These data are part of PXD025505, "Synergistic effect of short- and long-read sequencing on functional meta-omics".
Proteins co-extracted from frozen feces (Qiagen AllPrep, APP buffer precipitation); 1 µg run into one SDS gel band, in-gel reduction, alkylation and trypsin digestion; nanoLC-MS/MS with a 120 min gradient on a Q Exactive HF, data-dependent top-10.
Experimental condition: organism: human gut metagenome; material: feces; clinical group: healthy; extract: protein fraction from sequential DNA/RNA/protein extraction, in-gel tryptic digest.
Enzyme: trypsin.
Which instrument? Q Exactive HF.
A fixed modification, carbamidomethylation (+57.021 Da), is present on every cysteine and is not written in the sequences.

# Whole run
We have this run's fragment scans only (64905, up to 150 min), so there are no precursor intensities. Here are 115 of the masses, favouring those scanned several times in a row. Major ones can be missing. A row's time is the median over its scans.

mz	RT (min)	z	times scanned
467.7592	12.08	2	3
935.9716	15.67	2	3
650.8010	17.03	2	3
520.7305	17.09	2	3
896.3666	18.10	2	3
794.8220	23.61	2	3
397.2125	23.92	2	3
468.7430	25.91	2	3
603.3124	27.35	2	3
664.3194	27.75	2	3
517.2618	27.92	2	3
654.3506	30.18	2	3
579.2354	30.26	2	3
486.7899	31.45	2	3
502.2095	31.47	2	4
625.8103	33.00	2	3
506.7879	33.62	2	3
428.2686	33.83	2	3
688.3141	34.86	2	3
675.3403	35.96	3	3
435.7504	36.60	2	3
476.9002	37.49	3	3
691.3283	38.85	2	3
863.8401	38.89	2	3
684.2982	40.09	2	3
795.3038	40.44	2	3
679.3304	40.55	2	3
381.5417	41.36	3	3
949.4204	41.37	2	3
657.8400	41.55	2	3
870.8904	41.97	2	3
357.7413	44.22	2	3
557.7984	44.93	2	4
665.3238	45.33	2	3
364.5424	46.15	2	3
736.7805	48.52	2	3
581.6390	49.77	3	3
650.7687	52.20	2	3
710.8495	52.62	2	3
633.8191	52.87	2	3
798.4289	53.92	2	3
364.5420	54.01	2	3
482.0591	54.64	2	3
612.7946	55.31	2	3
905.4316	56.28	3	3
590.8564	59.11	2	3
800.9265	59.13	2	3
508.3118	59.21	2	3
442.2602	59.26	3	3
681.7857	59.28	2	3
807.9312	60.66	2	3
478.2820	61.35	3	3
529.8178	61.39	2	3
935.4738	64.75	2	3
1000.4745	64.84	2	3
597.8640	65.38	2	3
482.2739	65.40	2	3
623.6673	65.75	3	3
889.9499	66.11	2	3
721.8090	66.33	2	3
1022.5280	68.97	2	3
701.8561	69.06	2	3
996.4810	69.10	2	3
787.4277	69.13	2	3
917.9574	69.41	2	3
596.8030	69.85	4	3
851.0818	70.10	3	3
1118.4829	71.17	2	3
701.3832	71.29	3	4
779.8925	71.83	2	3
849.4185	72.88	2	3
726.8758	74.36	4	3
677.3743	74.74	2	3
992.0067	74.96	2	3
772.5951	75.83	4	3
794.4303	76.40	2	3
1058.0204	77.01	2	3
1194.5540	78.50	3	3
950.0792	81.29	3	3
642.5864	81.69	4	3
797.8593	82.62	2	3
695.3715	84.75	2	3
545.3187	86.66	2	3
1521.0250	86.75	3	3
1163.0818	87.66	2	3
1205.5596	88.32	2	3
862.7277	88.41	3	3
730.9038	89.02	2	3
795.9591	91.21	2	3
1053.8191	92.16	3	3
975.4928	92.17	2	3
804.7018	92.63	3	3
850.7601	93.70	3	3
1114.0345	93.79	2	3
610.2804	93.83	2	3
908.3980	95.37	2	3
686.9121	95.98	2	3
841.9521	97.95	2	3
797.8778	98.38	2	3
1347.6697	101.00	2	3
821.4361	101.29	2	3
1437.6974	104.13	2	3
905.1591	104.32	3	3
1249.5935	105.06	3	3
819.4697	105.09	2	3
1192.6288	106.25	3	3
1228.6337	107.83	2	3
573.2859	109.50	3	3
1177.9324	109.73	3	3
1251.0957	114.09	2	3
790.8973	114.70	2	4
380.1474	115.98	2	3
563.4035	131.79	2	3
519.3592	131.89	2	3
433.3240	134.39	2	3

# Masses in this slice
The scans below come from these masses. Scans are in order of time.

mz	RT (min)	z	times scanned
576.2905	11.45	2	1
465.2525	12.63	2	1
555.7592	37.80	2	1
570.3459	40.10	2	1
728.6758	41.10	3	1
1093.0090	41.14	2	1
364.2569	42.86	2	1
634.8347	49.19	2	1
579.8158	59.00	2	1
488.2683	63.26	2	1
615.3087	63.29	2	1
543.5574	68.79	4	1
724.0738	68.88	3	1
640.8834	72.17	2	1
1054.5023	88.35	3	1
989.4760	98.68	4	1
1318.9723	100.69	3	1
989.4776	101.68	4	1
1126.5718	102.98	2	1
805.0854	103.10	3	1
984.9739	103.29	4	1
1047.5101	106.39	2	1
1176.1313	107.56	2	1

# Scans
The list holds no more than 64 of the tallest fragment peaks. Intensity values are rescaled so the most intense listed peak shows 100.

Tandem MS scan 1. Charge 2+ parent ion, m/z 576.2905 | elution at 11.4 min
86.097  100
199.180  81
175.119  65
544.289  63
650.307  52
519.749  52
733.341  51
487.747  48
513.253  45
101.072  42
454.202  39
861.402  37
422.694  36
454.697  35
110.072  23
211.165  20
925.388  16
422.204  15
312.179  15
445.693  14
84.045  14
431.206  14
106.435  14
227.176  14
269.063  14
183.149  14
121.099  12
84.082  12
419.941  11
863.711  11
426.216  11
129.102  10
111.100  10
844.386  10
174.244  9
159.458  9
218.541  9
Top candidate: ILQM[+15.9949]HSNHR
Confidence in the match: 0.99
Close rivals: none close
Matched peaks:
y1+: 175.119
y2+: 312.179
y3+: 426.216
y4+: 513.253
y5+: 650.307
y8++: 519.749
b2+: 227.176
y7-CH4SO+: 861.402
y7-H2O++: 454.202
y7-NH3++: 454.697
y8-CH4SO++: 487.747
a2+: 199.180
precursor-CH4SO++: 544.289
Imm-Q-NH3: 84.045
Imm-L/I: 86.097
Imm-Q: 101.072
Imm-H: 110.072

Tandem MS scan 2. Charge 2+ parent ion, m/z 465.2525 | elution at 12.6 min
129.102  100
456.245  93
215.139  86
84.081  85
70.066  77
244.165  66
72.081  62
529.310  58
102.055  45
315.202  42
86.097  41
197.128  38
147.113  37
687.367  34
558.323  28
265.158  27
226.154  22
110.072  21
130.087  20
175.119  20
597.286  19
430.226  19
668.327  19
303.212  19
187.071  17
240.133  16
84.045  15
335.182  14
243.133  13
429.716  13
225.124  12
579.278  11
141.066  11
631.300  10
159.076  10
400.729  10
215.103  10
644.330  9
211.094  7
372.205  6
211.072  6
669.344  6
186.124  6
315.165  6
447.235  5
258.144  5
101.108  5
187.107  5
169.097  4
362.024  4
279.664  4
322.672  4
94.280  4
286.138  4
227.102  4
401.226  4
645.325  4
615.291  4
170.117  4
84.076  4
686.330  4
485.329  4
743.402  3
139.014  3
Top candidate: ELEKDAPK
Confidence in the match: 0.99
Close rivals: none close
Matched peaks:
y1+: 147.113
y2+: 244.165
y3+: 315.202
y4+: 430.226
y5+: 558.323
y5++: 279.664
y6+: 687.367
y7++: 400.729
b2+: 243.133
b5+: 615.291
b6+: 686.330
y1-H2O+: 129.102
y1-NH3+: 130.087
y2-H2O+: 226.154
y6-H2O++: 335.182
b2-H2O+: 225.124
b5-H2O+: 597.286
b6-H2O+: 668.327
a1+: 102.055
a2+: 215.139
precursor-H2O++: 456.245
internal-DA-CO: 159.076
internal-AP: 169.097
internal-DA: 187.071
internal-EK-H2O: 240.133
internal-EK: 258.144
internal-KDA: 315.165
Imm-P: 70.066
Imm-E-H2O: 84.045
Imm-K-NH3: 84.081
Imm-L/I: 86.097
Imm-K: 101.108

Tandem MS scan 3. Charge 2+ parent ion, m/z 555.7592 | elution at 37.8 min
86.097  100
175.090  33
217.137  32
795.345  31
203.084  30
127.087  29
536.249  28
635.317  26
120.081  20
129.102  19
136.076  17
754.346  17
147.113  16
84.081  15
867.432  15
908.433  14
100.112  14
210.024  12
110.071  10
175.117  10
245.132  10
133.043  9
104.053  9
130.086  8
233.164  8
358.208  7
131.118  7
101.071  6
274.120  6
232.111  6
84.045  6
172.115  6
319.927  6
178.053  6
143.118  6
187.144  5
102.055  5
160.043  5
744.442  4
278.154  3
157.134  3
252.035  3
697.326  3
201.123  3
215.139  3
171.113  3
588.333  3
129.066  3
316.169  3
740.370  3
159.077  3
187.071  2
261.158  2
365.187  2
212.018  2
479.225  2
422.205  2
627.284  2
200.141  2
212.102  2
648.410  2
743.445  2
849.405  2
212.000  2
Top candidate: AMICVGGGSMK
Confidence in the match: 0.99
Close rivals: none close
Matched peaks:
y1+: 147.113
y2+: 278.154
y3+: 365.187
y4+: 422.205
y5+: 479.225
y6+: 536.249
y7+: 635.317
y8+: 795.345
y9+: 908.433
b2+: 203.084
b3+: 316.169
y1-H2O+: 129.102
y1-NH3+: 130.086
a2+: 175.090
internal-MI-CO: 217.137
internal-MI: 245.132
internal-IC: 274.120
Imm-K-NH3: 84.081
Imm-L/I: 86.097
Imm-M: 104.053
Imm-C(cam): 133.043

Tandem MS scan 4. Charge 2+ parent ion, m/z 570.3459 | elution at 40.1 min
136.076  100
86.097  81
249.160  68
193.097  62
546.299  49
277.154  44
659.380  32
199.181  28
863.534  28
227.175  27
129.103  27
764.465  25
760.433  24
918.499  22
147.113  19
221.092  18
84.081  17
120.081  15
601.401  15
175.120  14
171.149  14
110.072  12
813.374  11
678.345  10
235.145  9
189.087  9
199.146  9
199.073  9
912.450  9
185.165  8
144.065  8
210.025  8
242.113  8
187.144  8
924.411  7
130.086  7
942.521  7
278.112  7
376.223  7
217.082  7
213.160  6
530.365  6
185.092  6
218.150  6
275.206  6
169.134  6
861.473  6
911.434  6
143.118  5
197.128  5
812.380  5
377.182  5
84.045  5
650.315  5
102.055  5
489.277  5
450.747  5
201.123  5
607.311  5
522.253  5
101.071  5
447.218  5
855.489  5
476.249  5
Top candidate: YLVYAAALKK
Confidence in the match: 0.99
Close rivals: none close
Matched peaks:
y1+: 147.113
y2+: 275.206
y5+: 530.365
y6+: 601.401
y7+: 764.465
y8+: 863.534
b2+: 277.154
b3+: 376.223
y1-H2O+: 129.103
y1-NH3+: 130.086
a2+: 249.160
internal-YAAA: 377.182
Imm-K-NH3: 84.081
Imm-L/I: 86.097
Imm-Y: 136.076
Further peaks fit a co-eluting peptide: GYGTTLGNSLR, charge 2, m/z 569.80; its peaks: y1+ 175.120, b2+ 221.092, b3+ 278.112, y4+ 489.277, y5+ 546.299, b7+ 650.315, y6+ 659.380, y7+ 760.433, y8+ 861.473, y9+ 918.499

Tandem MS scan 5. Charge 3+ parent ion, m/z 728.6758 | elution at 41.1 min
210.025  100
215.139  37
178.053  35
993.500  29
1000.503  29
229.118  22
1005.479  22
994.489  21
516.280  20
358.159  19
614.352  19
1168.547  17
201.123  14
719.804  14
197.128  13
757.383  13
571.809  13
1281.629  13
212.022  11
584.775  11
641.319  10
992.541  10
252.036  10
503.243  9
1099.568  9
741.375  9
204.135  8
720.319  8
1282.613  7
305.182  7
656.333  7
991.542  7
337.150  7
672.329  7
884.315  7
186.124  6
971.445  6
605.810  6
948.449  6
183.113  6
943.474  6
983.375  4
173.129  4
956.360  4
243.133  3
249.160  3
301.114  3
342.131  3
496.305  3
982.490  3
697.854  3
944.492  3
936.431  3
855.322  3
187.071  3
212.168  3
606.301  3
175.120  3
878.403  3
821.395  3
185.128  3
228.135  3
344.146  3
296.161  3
Top candidate: EIADNCSILYGGSCKPSNAK
Confidence in the match: 0.99
Close rivals: none close
Matched peaks:
y5+: 516.280
y9+: 948.449
y10+: 1005.479
y10++: 503.243
y11+: 1168.547
y11++: 584.775
y12+: 1281.629
y12++: 641.319
y13++: 697.854
y14++: 741.375
y15++: 821.395
y16++: 878.403
y18++: 971.445
b2+: 243.133
y2-NH3+: 201.123
b3-H2O+: 296.161
a2+: 215.139
internal-ADN: 301.114

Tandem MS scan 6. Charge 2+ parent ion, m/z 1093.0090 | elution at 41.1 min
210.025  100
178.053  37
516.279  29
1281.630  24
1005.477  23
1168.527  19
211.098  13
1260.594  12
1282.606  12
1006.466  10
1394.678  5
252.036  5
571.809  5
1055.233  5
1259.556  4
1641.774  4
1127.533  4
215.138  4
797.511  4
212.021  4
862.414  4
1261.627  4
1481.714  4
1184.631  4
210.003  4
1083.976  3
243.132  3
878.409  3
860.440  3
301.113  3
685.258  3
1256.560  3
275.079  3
Top candidate: EIADNCSILYGGSCKPSNAK via the M+1 peak
Confidence in the match: 0.90
Close rivals: none close
Matched peaks:
y5+: 516.279
y10+: 1005.477
y11+: 1168.527
y12+: 1281.630
y14+: 1481.714
y15+: 1641.774
y16++: 878.409
b2+: 243.132
b6-H2O+: 685.258
a2+: 215.138
precursor-NH3++: 1083.976
internal-ADN: 301.113

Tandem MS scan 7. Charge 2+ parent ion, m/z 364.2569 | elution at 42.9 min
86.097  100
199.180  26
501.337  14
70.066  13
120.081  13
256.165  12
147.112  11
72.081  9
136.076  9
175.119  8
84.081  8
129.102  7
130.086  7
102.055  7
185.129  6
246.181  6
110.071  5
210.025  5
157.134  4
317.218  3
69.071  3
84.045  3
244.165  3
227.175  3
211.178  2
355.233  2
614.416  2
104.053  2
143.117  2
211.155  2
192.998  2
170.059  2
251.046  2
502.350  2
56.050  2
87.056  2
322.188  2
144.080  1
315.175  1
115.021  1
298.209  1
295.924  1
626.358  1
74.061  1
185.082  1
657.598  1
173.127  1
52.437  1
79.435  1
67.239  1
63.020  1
Top candidate: none found

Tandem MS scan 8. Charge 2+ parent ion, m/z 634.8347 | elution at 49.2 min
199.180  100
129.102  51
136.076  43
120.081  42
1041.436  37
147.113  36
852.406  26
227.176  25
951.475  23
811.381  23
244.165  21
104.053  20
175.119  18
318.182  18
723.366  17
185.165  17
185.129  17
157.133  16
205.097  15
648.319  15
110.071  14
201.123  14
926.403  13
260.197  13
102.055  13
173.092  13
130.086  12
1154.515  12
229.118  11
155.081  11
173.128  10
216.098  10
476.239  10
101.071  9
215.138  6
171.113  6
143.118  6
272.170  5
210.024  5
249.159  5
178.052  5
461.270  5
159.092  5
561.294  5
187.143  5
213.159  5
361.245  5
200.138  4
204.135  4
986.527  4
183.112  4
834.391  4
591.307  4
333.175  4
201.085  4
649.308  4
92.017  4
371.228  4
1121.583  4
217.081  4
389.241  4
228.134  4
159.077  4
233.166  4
Top candidate: FGIVEFDKEGK
Confidence in the match: 0.90
Close rivals: none close
Matched peaks:
y1+: 147.113
y2+: 204.135
y3+: 333.175
y4+: 461.270
y6+: 723.366
y7+: 852.406
y8+: 951.475
y8++: 476.239
y10+: 1121.583
y10++: 561.294
b2+: 205.097
b3+: 318.182
y1-H2O+: 129.102
y1-NH3+: 130.086
y7-H2O+: 834.391
Imm-E: 102.055
Imm-F: 120.081

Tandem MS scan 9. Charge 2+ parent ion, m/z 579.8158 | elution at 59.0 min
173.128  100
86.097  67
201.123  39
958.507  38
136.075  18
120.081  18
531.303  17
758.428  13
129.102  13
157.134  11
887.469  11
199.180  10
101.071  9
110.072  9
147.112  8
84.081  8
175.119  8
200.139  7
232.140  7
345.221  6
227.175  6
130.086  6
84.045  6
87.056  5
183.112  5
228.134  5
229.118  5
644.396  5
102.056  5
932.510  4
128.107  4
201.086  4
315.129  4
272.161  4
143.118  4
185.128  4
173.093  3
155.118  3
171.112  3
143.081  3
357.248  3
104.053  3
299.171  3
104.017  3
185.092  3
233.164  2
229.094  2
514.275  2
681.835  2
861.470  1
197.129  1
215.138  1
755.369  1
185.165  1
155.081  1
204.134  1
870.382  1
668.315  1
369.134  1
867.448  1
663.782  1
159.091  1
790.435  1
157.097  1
Top candidate: TVAENIWLGR
Confidence in the match: 0.99
Close rivals: none close
Matched peaks:
y1+: 175.119
y2+: 232.140
y3+: 345.221
y4+: 531.303
y5+: 644.396
y6+: 758.428
y7+: 887.469
y8+: 958.507
b2+: 201.123
b3+: 272.161
y4-NH3+: 514.275
b2-H2O+: 183.112
a2+: 173.128
internal-VA-CO: 143.118
internal-VA: 171.112
internal-AE-CO: 173.093
internal-NI-CO: 200.139
internal-AE: 201.086
internal-NI: 228.134
internal-AEN: 315.129
Imm-E-H2O: 84.045
Imm-L/I: 86.097
Imm-N: 87.056
Imm-E: 102.056
Imm-W: 159.091

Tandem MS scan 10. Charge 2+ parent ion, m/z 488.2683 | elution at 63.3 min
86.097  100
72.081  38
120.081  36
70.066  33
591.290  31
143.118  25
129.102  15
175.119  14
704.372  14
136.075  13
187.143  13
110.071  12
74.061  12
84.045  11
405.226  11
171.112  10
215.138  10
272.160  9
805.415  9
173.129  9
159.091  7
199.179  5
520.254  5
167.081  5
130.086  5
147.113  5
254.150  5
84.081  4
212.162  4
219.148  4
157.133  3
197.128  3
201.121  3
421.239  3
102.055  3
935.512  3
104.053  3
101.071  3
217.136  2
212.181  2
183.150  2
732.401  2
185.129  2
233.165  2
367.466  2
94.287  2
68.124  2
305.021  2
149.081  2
Top candidate: GLTLADMVR
Confidence in the match: 0.95
Close rivals: none close
Matched peaks:
y1+: 175.119
y3+: 405.226
y4+: 520.254
y5+: 591.290
y6+: 704.372
y7+: 805.415
b2+: 171.112
b3+: 272.160
b3-H2O+: 254.150
a2+: 143.118
internal-LA-CO: 157.133
internal-LA: 185.129
internal-LT-CO: 187.143
internal-LT-H2O: 197.128
internal-LT: 215.138
Imm-V: 72.081
Imm-T: 74.061
Imm-L/I: 86.097
Imm-M: 104.053

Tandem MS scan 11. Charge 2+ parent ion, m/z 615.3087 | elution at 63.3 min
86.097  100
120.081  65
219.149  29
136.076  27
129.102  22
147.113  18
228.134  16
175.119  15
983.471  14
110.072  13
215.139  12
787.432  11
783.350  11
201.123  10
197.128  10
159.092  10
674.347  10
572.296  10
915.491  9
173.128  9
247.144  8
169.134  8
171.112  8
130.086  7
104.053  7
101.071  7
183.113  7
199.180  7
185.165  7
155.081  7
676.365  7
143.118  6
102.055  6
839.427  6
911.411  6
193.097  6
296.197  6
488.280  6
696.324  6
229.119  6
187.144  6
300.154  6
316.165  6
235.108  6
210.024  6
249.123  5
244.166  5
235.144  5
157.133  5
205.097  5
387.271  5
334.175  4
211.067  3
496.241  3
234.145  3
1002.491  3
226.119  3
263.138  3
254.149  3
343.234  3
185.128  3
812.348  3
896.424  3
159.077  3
Top candidate: VFSLSAEDFSK
Confidence in the match: 0.99
Close rivals: none close
Matched peaks:
y1+: 147.113
y2+: 234.145
y4+: 496.241
y6+: 696.324
y7+: 783.350
y8+: 896.424
y9+: 983.471
b2+: 247.144
b3+: 334.175
y1-H2O+: 129.102
y1-NH3+: 130.086
b3-H2O+: 316.165
a2+: 219.149
internal-SA: 159.077
internal-SL-CO: 173.128
internal-SL-H2O: 183.113
internal-SL: 201.123
internal-FS: 235.108
Imm-L/I: 86.097
Imm-E: 102.055
Imm-F: 120.081

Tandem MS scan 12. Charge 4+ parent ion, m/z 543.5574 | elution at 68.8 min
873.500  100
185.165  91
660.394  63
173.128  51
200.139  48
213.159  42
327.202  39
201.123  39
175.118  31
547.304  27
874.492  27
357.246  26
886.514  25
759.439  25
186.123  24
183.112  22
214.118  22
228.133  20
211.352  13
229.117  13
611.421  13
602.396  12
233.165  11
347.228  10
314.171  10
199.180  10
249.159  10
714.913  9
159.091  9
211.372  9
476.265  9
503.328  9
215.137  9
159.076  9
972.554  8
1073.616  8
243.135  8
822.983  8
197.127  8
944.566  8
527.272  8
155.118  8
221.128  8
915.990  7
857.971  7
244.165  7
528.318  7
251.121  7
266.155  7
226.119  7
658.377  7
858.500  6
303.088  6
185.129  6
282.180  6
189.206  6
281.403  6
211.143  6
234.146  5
Top candidate: NLIDASQLELEDKVVSIKR via the M+1 peak
Confidence in the match: 0.90
Close rivals: none close
Matched peaks:
y1+: 175.118
y4+: 503.328
y5+: 602.396
y8+: 944.566
y9+: 1073.616
y11++: 658.377
y12++: 714.913
y15++: 857.971
b2+: 228.133
b5+: 527.272
y9-H2O++: 528.318
a2+: 200.139

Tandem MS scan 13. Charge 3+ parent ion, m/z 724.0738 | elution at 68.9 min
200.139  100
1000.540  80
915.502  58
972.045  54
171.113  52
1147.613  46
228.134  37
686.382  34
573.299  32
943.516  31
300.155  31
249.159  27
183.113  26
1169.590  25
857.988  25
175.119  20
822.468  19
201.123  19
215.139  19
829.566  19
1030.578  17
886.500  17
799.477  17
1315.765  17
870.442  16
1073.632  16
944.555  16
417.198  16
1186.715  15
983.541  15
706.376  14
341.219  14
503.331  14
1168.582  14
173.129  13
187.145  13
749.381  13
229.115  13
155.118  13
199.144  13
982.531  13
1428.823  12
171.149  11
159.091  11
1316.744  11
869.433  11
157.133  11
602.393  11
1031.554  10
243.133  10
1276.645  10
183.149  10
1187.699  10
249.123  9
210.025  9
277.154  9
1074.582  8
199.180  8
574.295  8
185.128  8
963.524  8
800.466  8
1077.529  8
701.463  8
Top candidate: NLIDASQLELEDKVVSIKR
Confidence in the match: 0.99
Close rivals: none close
Matched peaks:
y1+: 175.119
y4+: 503.331
y5+: 602.393
y6+: 701.463
y7+: 829.566
y9+: 1073.632
y10+: 1186.715
y11+: 1315.765
y12+: 1428.823
y14++: 822.468
y15++: 857.988
y16++: 915.502
y17++: 972.045
b2+: 228.134
b3+: 341.219
y17-NH3++: 963.524
a2+: 200.139
internal-IDA: 300.155

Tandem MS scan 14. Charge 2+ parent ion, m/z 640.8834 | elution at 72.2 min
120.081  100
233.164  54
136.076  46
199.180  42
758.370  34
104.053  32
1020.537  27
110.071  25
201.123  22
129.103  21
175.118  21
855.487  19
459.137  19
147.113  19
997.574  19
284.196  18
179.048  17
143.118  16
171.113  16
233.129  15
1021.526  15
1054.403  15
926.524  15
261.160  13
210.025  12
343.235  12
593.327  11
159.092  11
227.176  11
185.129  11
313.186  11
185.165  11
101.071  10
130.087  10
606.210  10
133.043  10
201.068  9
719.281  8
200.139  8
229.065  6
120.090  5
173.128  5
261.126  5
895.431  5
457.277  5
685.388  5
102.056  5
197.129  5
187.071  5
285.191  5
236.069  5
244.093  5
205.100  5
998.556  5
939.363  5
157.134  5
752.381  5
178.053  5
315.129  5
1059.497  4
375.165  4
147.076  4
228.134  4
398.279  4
Top candidate: GLIAAGLLDNPVK
Confidence in the match: 0.99
Close rivals: none close
Matched peaks:
y1+: 147.113
y3+: 343.235
y4+: 457.277
y6+: 685.388
y8+: 855.487
y9+: 926.524
y10+: 997.574
b2+: 171.113
b3+: 284.196
y1-H2O+: 129.103
y1-NH3+: 130.087
a2+: 143.118

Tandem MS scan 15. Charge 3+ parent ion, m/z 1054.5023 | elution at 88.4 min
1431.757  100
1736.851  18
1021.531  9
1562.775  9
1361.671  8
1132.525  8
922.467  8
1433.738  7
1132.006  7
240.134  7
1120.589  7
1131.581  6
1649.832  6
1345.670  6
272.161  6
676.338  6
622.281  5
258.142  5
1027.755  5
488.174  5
Top candidate: no confident match

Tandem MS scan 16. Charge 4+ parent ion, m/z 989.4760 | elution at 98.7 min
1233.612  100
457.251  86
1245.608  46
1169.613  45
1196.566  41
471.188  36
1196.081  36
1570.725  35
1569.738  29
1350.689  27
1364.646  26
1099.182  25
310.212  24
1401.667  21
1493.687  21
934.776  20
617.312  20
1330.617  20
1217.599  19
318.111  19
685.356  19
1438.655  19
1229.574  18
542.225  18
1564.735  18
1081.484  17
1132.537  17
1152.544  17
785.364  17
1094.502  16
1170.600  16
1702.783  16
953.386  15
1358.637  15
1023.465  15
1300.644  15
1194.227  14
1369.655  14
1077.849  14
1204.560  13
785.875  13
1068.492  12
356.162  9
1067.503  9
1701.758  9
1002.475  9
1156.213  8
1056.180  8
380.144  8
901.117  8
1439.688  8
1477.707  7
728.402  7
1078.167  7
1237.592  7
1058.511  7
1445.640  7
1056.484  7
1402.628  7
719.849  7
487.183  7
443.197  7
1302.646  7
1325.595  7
Top candidate: ELMDAVDTYIPNPDREEDKPFLMPIEDVM[+15.9949]TISGR via the M+2 peak
Confidence in the match: 0.60
Close rivals: none close
Matched peaks:
y9+: 1023.465
y11+: 1233.612
y11++: 617.312
y12+: 1364.646
y13+: 1477.707
y24++: 1401.667
y24+++: 934.776
y32+++: 1237.592
y11-CH4SO+: 1169.613
y12-CH4SO+: 1300.644
b3-H2O+: 356.162
b4-H2O+: 471.188
b5-H2O+: 542.225
b21-H2O++: 1229.574
b29-H2O++: 1701.758
internal-MDA: 318.111
internal-DTY: 380.144

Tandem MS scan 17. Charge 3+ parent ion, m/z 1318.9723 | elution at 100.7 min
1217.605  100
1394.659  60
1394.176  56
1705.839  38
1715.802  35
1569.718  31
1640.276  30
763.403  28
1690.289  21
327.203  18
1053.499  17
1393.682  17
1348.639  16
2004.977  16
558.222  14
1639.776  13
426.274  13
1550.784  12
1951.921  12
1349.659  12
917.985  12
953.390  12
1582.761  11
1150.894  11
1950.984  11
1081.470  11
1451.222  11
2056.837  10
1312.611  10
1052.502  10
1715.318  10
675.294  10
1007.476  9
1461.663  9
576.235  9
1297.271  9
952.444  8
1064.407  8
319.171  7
Top candidate: ELM[+15.9949]DAVDTYIPNPDREEDKPFLMPIEDVMTISGR via the M+2 peak
Confidence in the match: 0.75
Close rivals: ELM[+15.9949]DAVDTYIPN[+0.9840]PDREEDKPFLMPIEDVMTISGR via the M+1 peak, probability 0.15
Either deamidation, or the instrument picked a heavier isotope.
Matched peaks for the leading candidate:
y3+: 319.171
y7+: 763.403
y9+: 1007.476
y11+: 1217.605
y12+: 1348.639
y15+: 1705.839
y24++: 1393.682
y28++: 1639.776
b5+: 576.235
b6+: 675.294
y30-H2O++: 1715.802
b5-H2O+: 558.222
precursor-NH3+++: 1312.611
y24++ 13C: 1394.176
y28++ 13C: 1640.276

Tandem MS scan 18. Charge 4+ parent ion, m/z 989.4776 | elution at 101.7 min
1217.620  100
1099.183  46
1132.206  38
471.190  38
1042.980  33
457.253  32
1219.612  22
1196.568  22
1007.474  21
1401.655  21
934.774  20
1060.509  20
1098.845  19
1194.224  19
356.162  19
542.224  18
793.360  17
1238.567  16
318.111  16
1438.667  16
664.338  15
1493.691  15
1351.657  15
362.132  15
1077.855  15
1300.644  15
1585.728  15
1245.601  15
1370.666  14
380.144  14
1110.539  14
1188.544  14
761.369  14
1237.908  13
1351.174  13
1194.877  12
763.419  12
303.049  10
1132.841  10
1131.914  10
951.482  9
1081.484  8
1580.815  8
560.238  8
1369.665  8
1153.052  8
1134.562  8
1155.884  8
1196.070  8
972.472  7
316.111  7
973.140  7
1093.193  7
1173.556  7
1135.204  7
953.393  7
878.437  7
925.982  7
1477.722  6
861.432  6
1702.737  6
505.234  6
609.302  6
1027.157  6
Top candidate: ELMDAVDTYIPNPDREEDKPFLM[+15.9949]PIEDVMTISGR via the M+2 peak
Confidence in the match: 0.90
Close rivals: none close
Matched peaks:
y6+: 664.338
y7+: 763.419
y8+: 878.437
y9+: 1007.474
y11+: 1217.620
y11++: 609.302
y13+: 1477.722
y15++: 861.432
y24++: 1401.655
y24+++: 934.774
y25+++: 972.472
y27+++: 1060.509
y28+++: 1098.845
b5+: 560.238
b21++: 1238.567
y12-CH4SO+: 1300.644
y24-CH4SO++: 1369.665
b3-H2O+: 356.162
b4-H2O+: 471.190
b5-H2O+: 542.224
internal-MDA: 318.111
internal-DTY-H2O: 362.132
internal-DTY: 380.144
y28+++ 13C: 1099.183

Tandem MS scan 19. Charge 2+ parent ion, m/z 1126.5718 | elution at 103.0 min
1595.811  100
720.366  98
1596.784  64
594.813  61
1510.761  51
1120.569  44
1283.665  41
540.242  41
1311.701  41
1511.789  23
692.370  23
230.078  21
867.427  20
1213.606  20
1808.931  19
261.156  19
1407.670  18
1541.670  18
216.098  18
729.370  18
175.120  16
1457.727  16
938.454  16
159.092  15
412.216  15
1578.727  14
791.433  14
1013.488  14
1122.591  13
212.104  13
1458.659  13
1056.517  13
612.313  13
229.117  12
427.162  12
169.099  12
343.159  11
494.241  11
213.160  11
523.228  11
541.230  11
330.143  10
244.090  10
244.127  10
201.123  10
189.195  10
Top candidate: TNNNPTVN[+0.9840]IYTDLVNGFLNK
Confidence in the match: 0.85
Close rivals: TNNNPTVNIYTDLVNGFLNK via the M+1 peak, probability 0.05
Either deamidation, or the instrument picked a heavier isotope.
Matched peaks for the leading candidate:
y2+: 261.156
y6+: 692.370
y7+: 791.433
y11+: 1283.665
y13+: 1511.789
y16+: 1808.931
b2+: 216.098
b3+: 330.143
b5+: 541.230
y2-NH3+: 244.127
b4-NH3+: 427.162
b5-H2O+: 523.228

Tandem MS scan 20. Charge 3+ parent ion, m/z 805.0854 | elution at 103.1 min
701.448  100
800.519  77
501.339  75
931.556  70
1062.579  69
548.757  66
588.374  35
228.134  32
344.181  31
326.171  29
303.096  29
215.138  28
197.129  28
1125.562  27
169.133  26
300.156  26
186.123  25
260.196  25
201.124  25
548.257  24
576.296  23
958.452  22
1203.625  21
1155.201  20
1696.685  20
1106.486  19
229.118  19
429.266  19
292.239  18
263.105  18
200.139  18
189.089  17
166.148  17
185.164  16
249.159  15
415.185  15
Top candidate: ITEIYEGTSEVQMMVISGALLK via the M+1 peak
Confidence in the match: 0.90
Close rivals: none close
Matched peaks:
y2+: 260.196
y5+: 501.339
y6+: 588.374
y7+: 701.448
y8+: 800.519
y9+: 931.556
b2+: 215.138
b3+: 344.181
b2-H2O+: 197.129
b3-H2O+: 326.171
internal-VQ-CO: 200.139
internal-IS: 201.124
internal-VQ: 228.134
internal-EV: 229.118

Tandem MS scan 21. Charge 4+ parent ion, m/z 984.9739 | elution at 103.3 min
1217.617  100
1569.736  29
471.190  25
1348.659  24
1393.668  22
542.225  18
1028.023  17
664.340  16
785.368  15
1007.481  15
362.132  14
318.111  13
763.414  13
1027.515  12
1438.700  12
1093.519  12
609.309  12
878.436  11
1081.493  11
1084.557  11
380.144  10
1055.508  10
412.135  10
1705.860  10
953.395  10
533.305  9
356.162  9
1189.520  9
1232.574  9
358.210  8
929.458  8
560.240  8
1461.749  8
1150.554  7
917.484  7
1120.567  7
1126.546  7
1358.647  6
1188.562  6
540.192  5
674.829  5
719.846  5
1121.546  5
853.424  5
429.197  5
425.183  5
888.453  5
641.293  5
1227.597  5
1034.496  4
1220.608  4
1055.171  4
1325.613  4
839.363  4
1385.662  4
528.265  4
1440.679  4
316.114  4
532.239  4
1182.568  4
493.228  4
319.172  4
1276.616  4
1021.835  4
Top candidate: ELMDAVDTYIPNPDREEDKPFLMPIEDVMTISGR
Confidence in the match: 0.99
Close rivals: none close
Matched peaks:
y3+: 319.172
y5+: 533.305
y6+: 664.340
y7+: 763.414
y8+: 878.436
y9+: 1007.481
y10+: 1120.567
y11+: 1217.617
y11++: 609.309
y12+: 1348.659
y12++: 674.829
y13+: 1461.749
y15+: 1705.860
y15++: 853.424
y16++: 917.484
y24++: 1393.668
y24+++: 929.458
y27+++: 1055.171
y28+++: 1093.519
y29+++: 1126.546
y31+++: 1188.562
b5+: 560.240
b3-H2O+: 356.162
b4-H2O+: 471.190
b5-H2O+: 542.225
b6-H2O+: 641.293
a5+: 532.239
internal-MDA: 318.111
internal-PFL: 358.210
internal-DTY-H2O: 362.132
internal-DTY: 380.144
internal-DTYI: 493.228
y27+++ 13C: 1055.508

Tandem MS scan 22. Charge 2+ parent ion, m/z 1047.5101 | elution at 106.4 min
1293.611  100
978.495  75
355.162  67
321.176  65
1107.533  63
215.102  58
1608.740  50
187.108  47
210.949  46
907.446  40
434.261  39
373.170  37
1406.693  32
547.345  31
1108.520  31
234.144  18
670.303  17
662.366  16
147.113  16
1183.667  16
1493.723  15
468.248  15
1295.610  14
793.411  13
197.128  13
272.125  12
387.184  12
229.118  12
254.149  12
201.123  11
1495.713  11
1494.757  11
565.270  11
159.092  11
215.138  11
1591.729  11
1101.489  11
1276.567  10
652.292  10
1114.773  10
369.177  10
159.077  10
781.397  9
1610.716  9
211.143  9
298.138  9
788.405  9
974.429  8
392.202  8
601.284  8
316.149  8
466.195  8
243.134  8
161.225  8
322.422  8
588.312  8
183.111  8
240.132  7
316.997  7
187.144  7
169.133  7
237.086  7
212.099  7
Top candidate: DVGTIDSLWEANMDLLSSK
Confidence in the match: 0.99
Close rivals: none close
Matched peaks:
y1+: 147.113
y2+: 234.144
y3+: 321.176
y4+: 434.261
y5+: 547.345
y6+: 662.366
y7+: 793.411
y8+: 907.446
y9+: 978.495
y10+: 1107.533
y11+: 1293.611
y12+: 1406.693
y13+: 1493.723
y14+: 1608.740
b2+: 215.102
b3+: 272.125
b4+: 373.170
b6+: 601.284
y14-NH3+: 1591.729
b4-H2O+: 355.162
b5-H2O+: 468.248
b7-H2O+: 670.303
a2+: 187.108
internal-GT: 159.077
internal-SL-H2O: 183.111
internal-TI-CO: 187.144
internal-TI-H2O: 197.128
internal-SL: 201.123
internal-TI: 215.138
internal-ID: 229.118
internal-IDS-H2O: 298.138
internal-IDS: 316.149
internal-GTID: 387.184
Imm-W: 159.092

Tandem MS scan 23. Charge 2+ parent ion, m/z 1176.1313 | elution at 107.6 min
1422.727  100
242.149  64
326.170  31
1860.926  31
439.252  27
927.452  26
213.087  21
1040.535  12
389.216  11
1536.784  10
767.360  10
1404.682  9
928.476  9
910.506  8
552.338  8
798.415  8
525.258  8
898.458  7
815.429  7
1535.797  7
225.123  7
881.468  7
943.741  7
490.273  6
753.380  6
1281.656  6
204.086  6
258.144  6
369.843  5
Top candidate: IQFTPDLLPADVIGTMIYSQK via the M+1 peak
Confidence in the match: 0.90
Close rivals: none close
Matched peaks:
y4+: 525.258
y8+: 927.452
y9+: 1040.535
y13+: 1422.727
y14+: 1535.797
b2+: 242.149
b3+: 389.216
b4+: 490.273
b7+: 815.429
y2-NH3+: 258.144
b2-NH3+: 225.123
b7-NH3+: 798.415
b8-H2O+: 910.506
internal-PD: 213.087
internal-PDL: 326.170
internal-PDLL: 439.252

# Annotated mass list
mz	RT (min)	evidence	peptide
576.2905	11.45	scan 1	ILQM[+15.9949]HSNHR
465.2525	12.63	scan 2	ELEKDAPK
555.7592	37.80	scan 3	AMICVGGGSMK
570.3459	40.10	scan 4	YLVYAAALKK
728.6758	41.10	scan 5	EIADNCSILYGGSCKPSNAK
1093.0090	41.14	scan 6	EIADNCSILYGGSCKPSNAK via the M+1 peak
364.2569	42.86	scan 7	unknown
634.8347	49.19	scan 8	FGIVEFDKEGK
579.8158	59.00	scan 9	TVAENIWLGR
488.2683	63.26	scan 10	GLTLADMVR
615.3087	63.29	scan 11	VFSLSAEDFSK
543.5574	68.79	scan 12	NLIDASQLELEDKVVSIKR via the M+1 peak
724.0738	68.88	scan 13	NLIDASQLELEDKVVSIKR
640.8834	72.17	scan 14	GLIAAGLLDNPVK
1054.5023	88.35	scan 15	unknown
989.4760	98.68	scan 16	ELMDAVDTYIPNPDREEDKPFLMPIEDVM[+15.9949]TISGR via the M+2 peak (uncertain)
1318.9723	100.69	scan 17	ELM[+15.9949]DAVDTYIPNPDREEDKPFLMPIEDVMTISGR via the M+2 peak (uncertain)
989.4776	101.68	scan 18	ELMDAVDTYIPNPDREEDKPFLM[+15.9949]PIEDVMTISGR via the M+2 peak
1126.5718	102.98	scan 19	TNNNPTVN[+0.9840]IYTDLVNGFLNK
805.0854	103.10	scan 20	ITEIYEGTSEVQMMVISGALLK via the M+1 peak
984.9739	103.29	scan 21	ELMDAVDTYIPNPDREEDKPFLMPIEDVMTISGR
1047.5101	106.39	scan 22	DVGTIDSLWEANMDLLSSK
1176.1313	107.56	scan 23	IQFTPDLLPADVIGTMIYSQK via the M+1 peak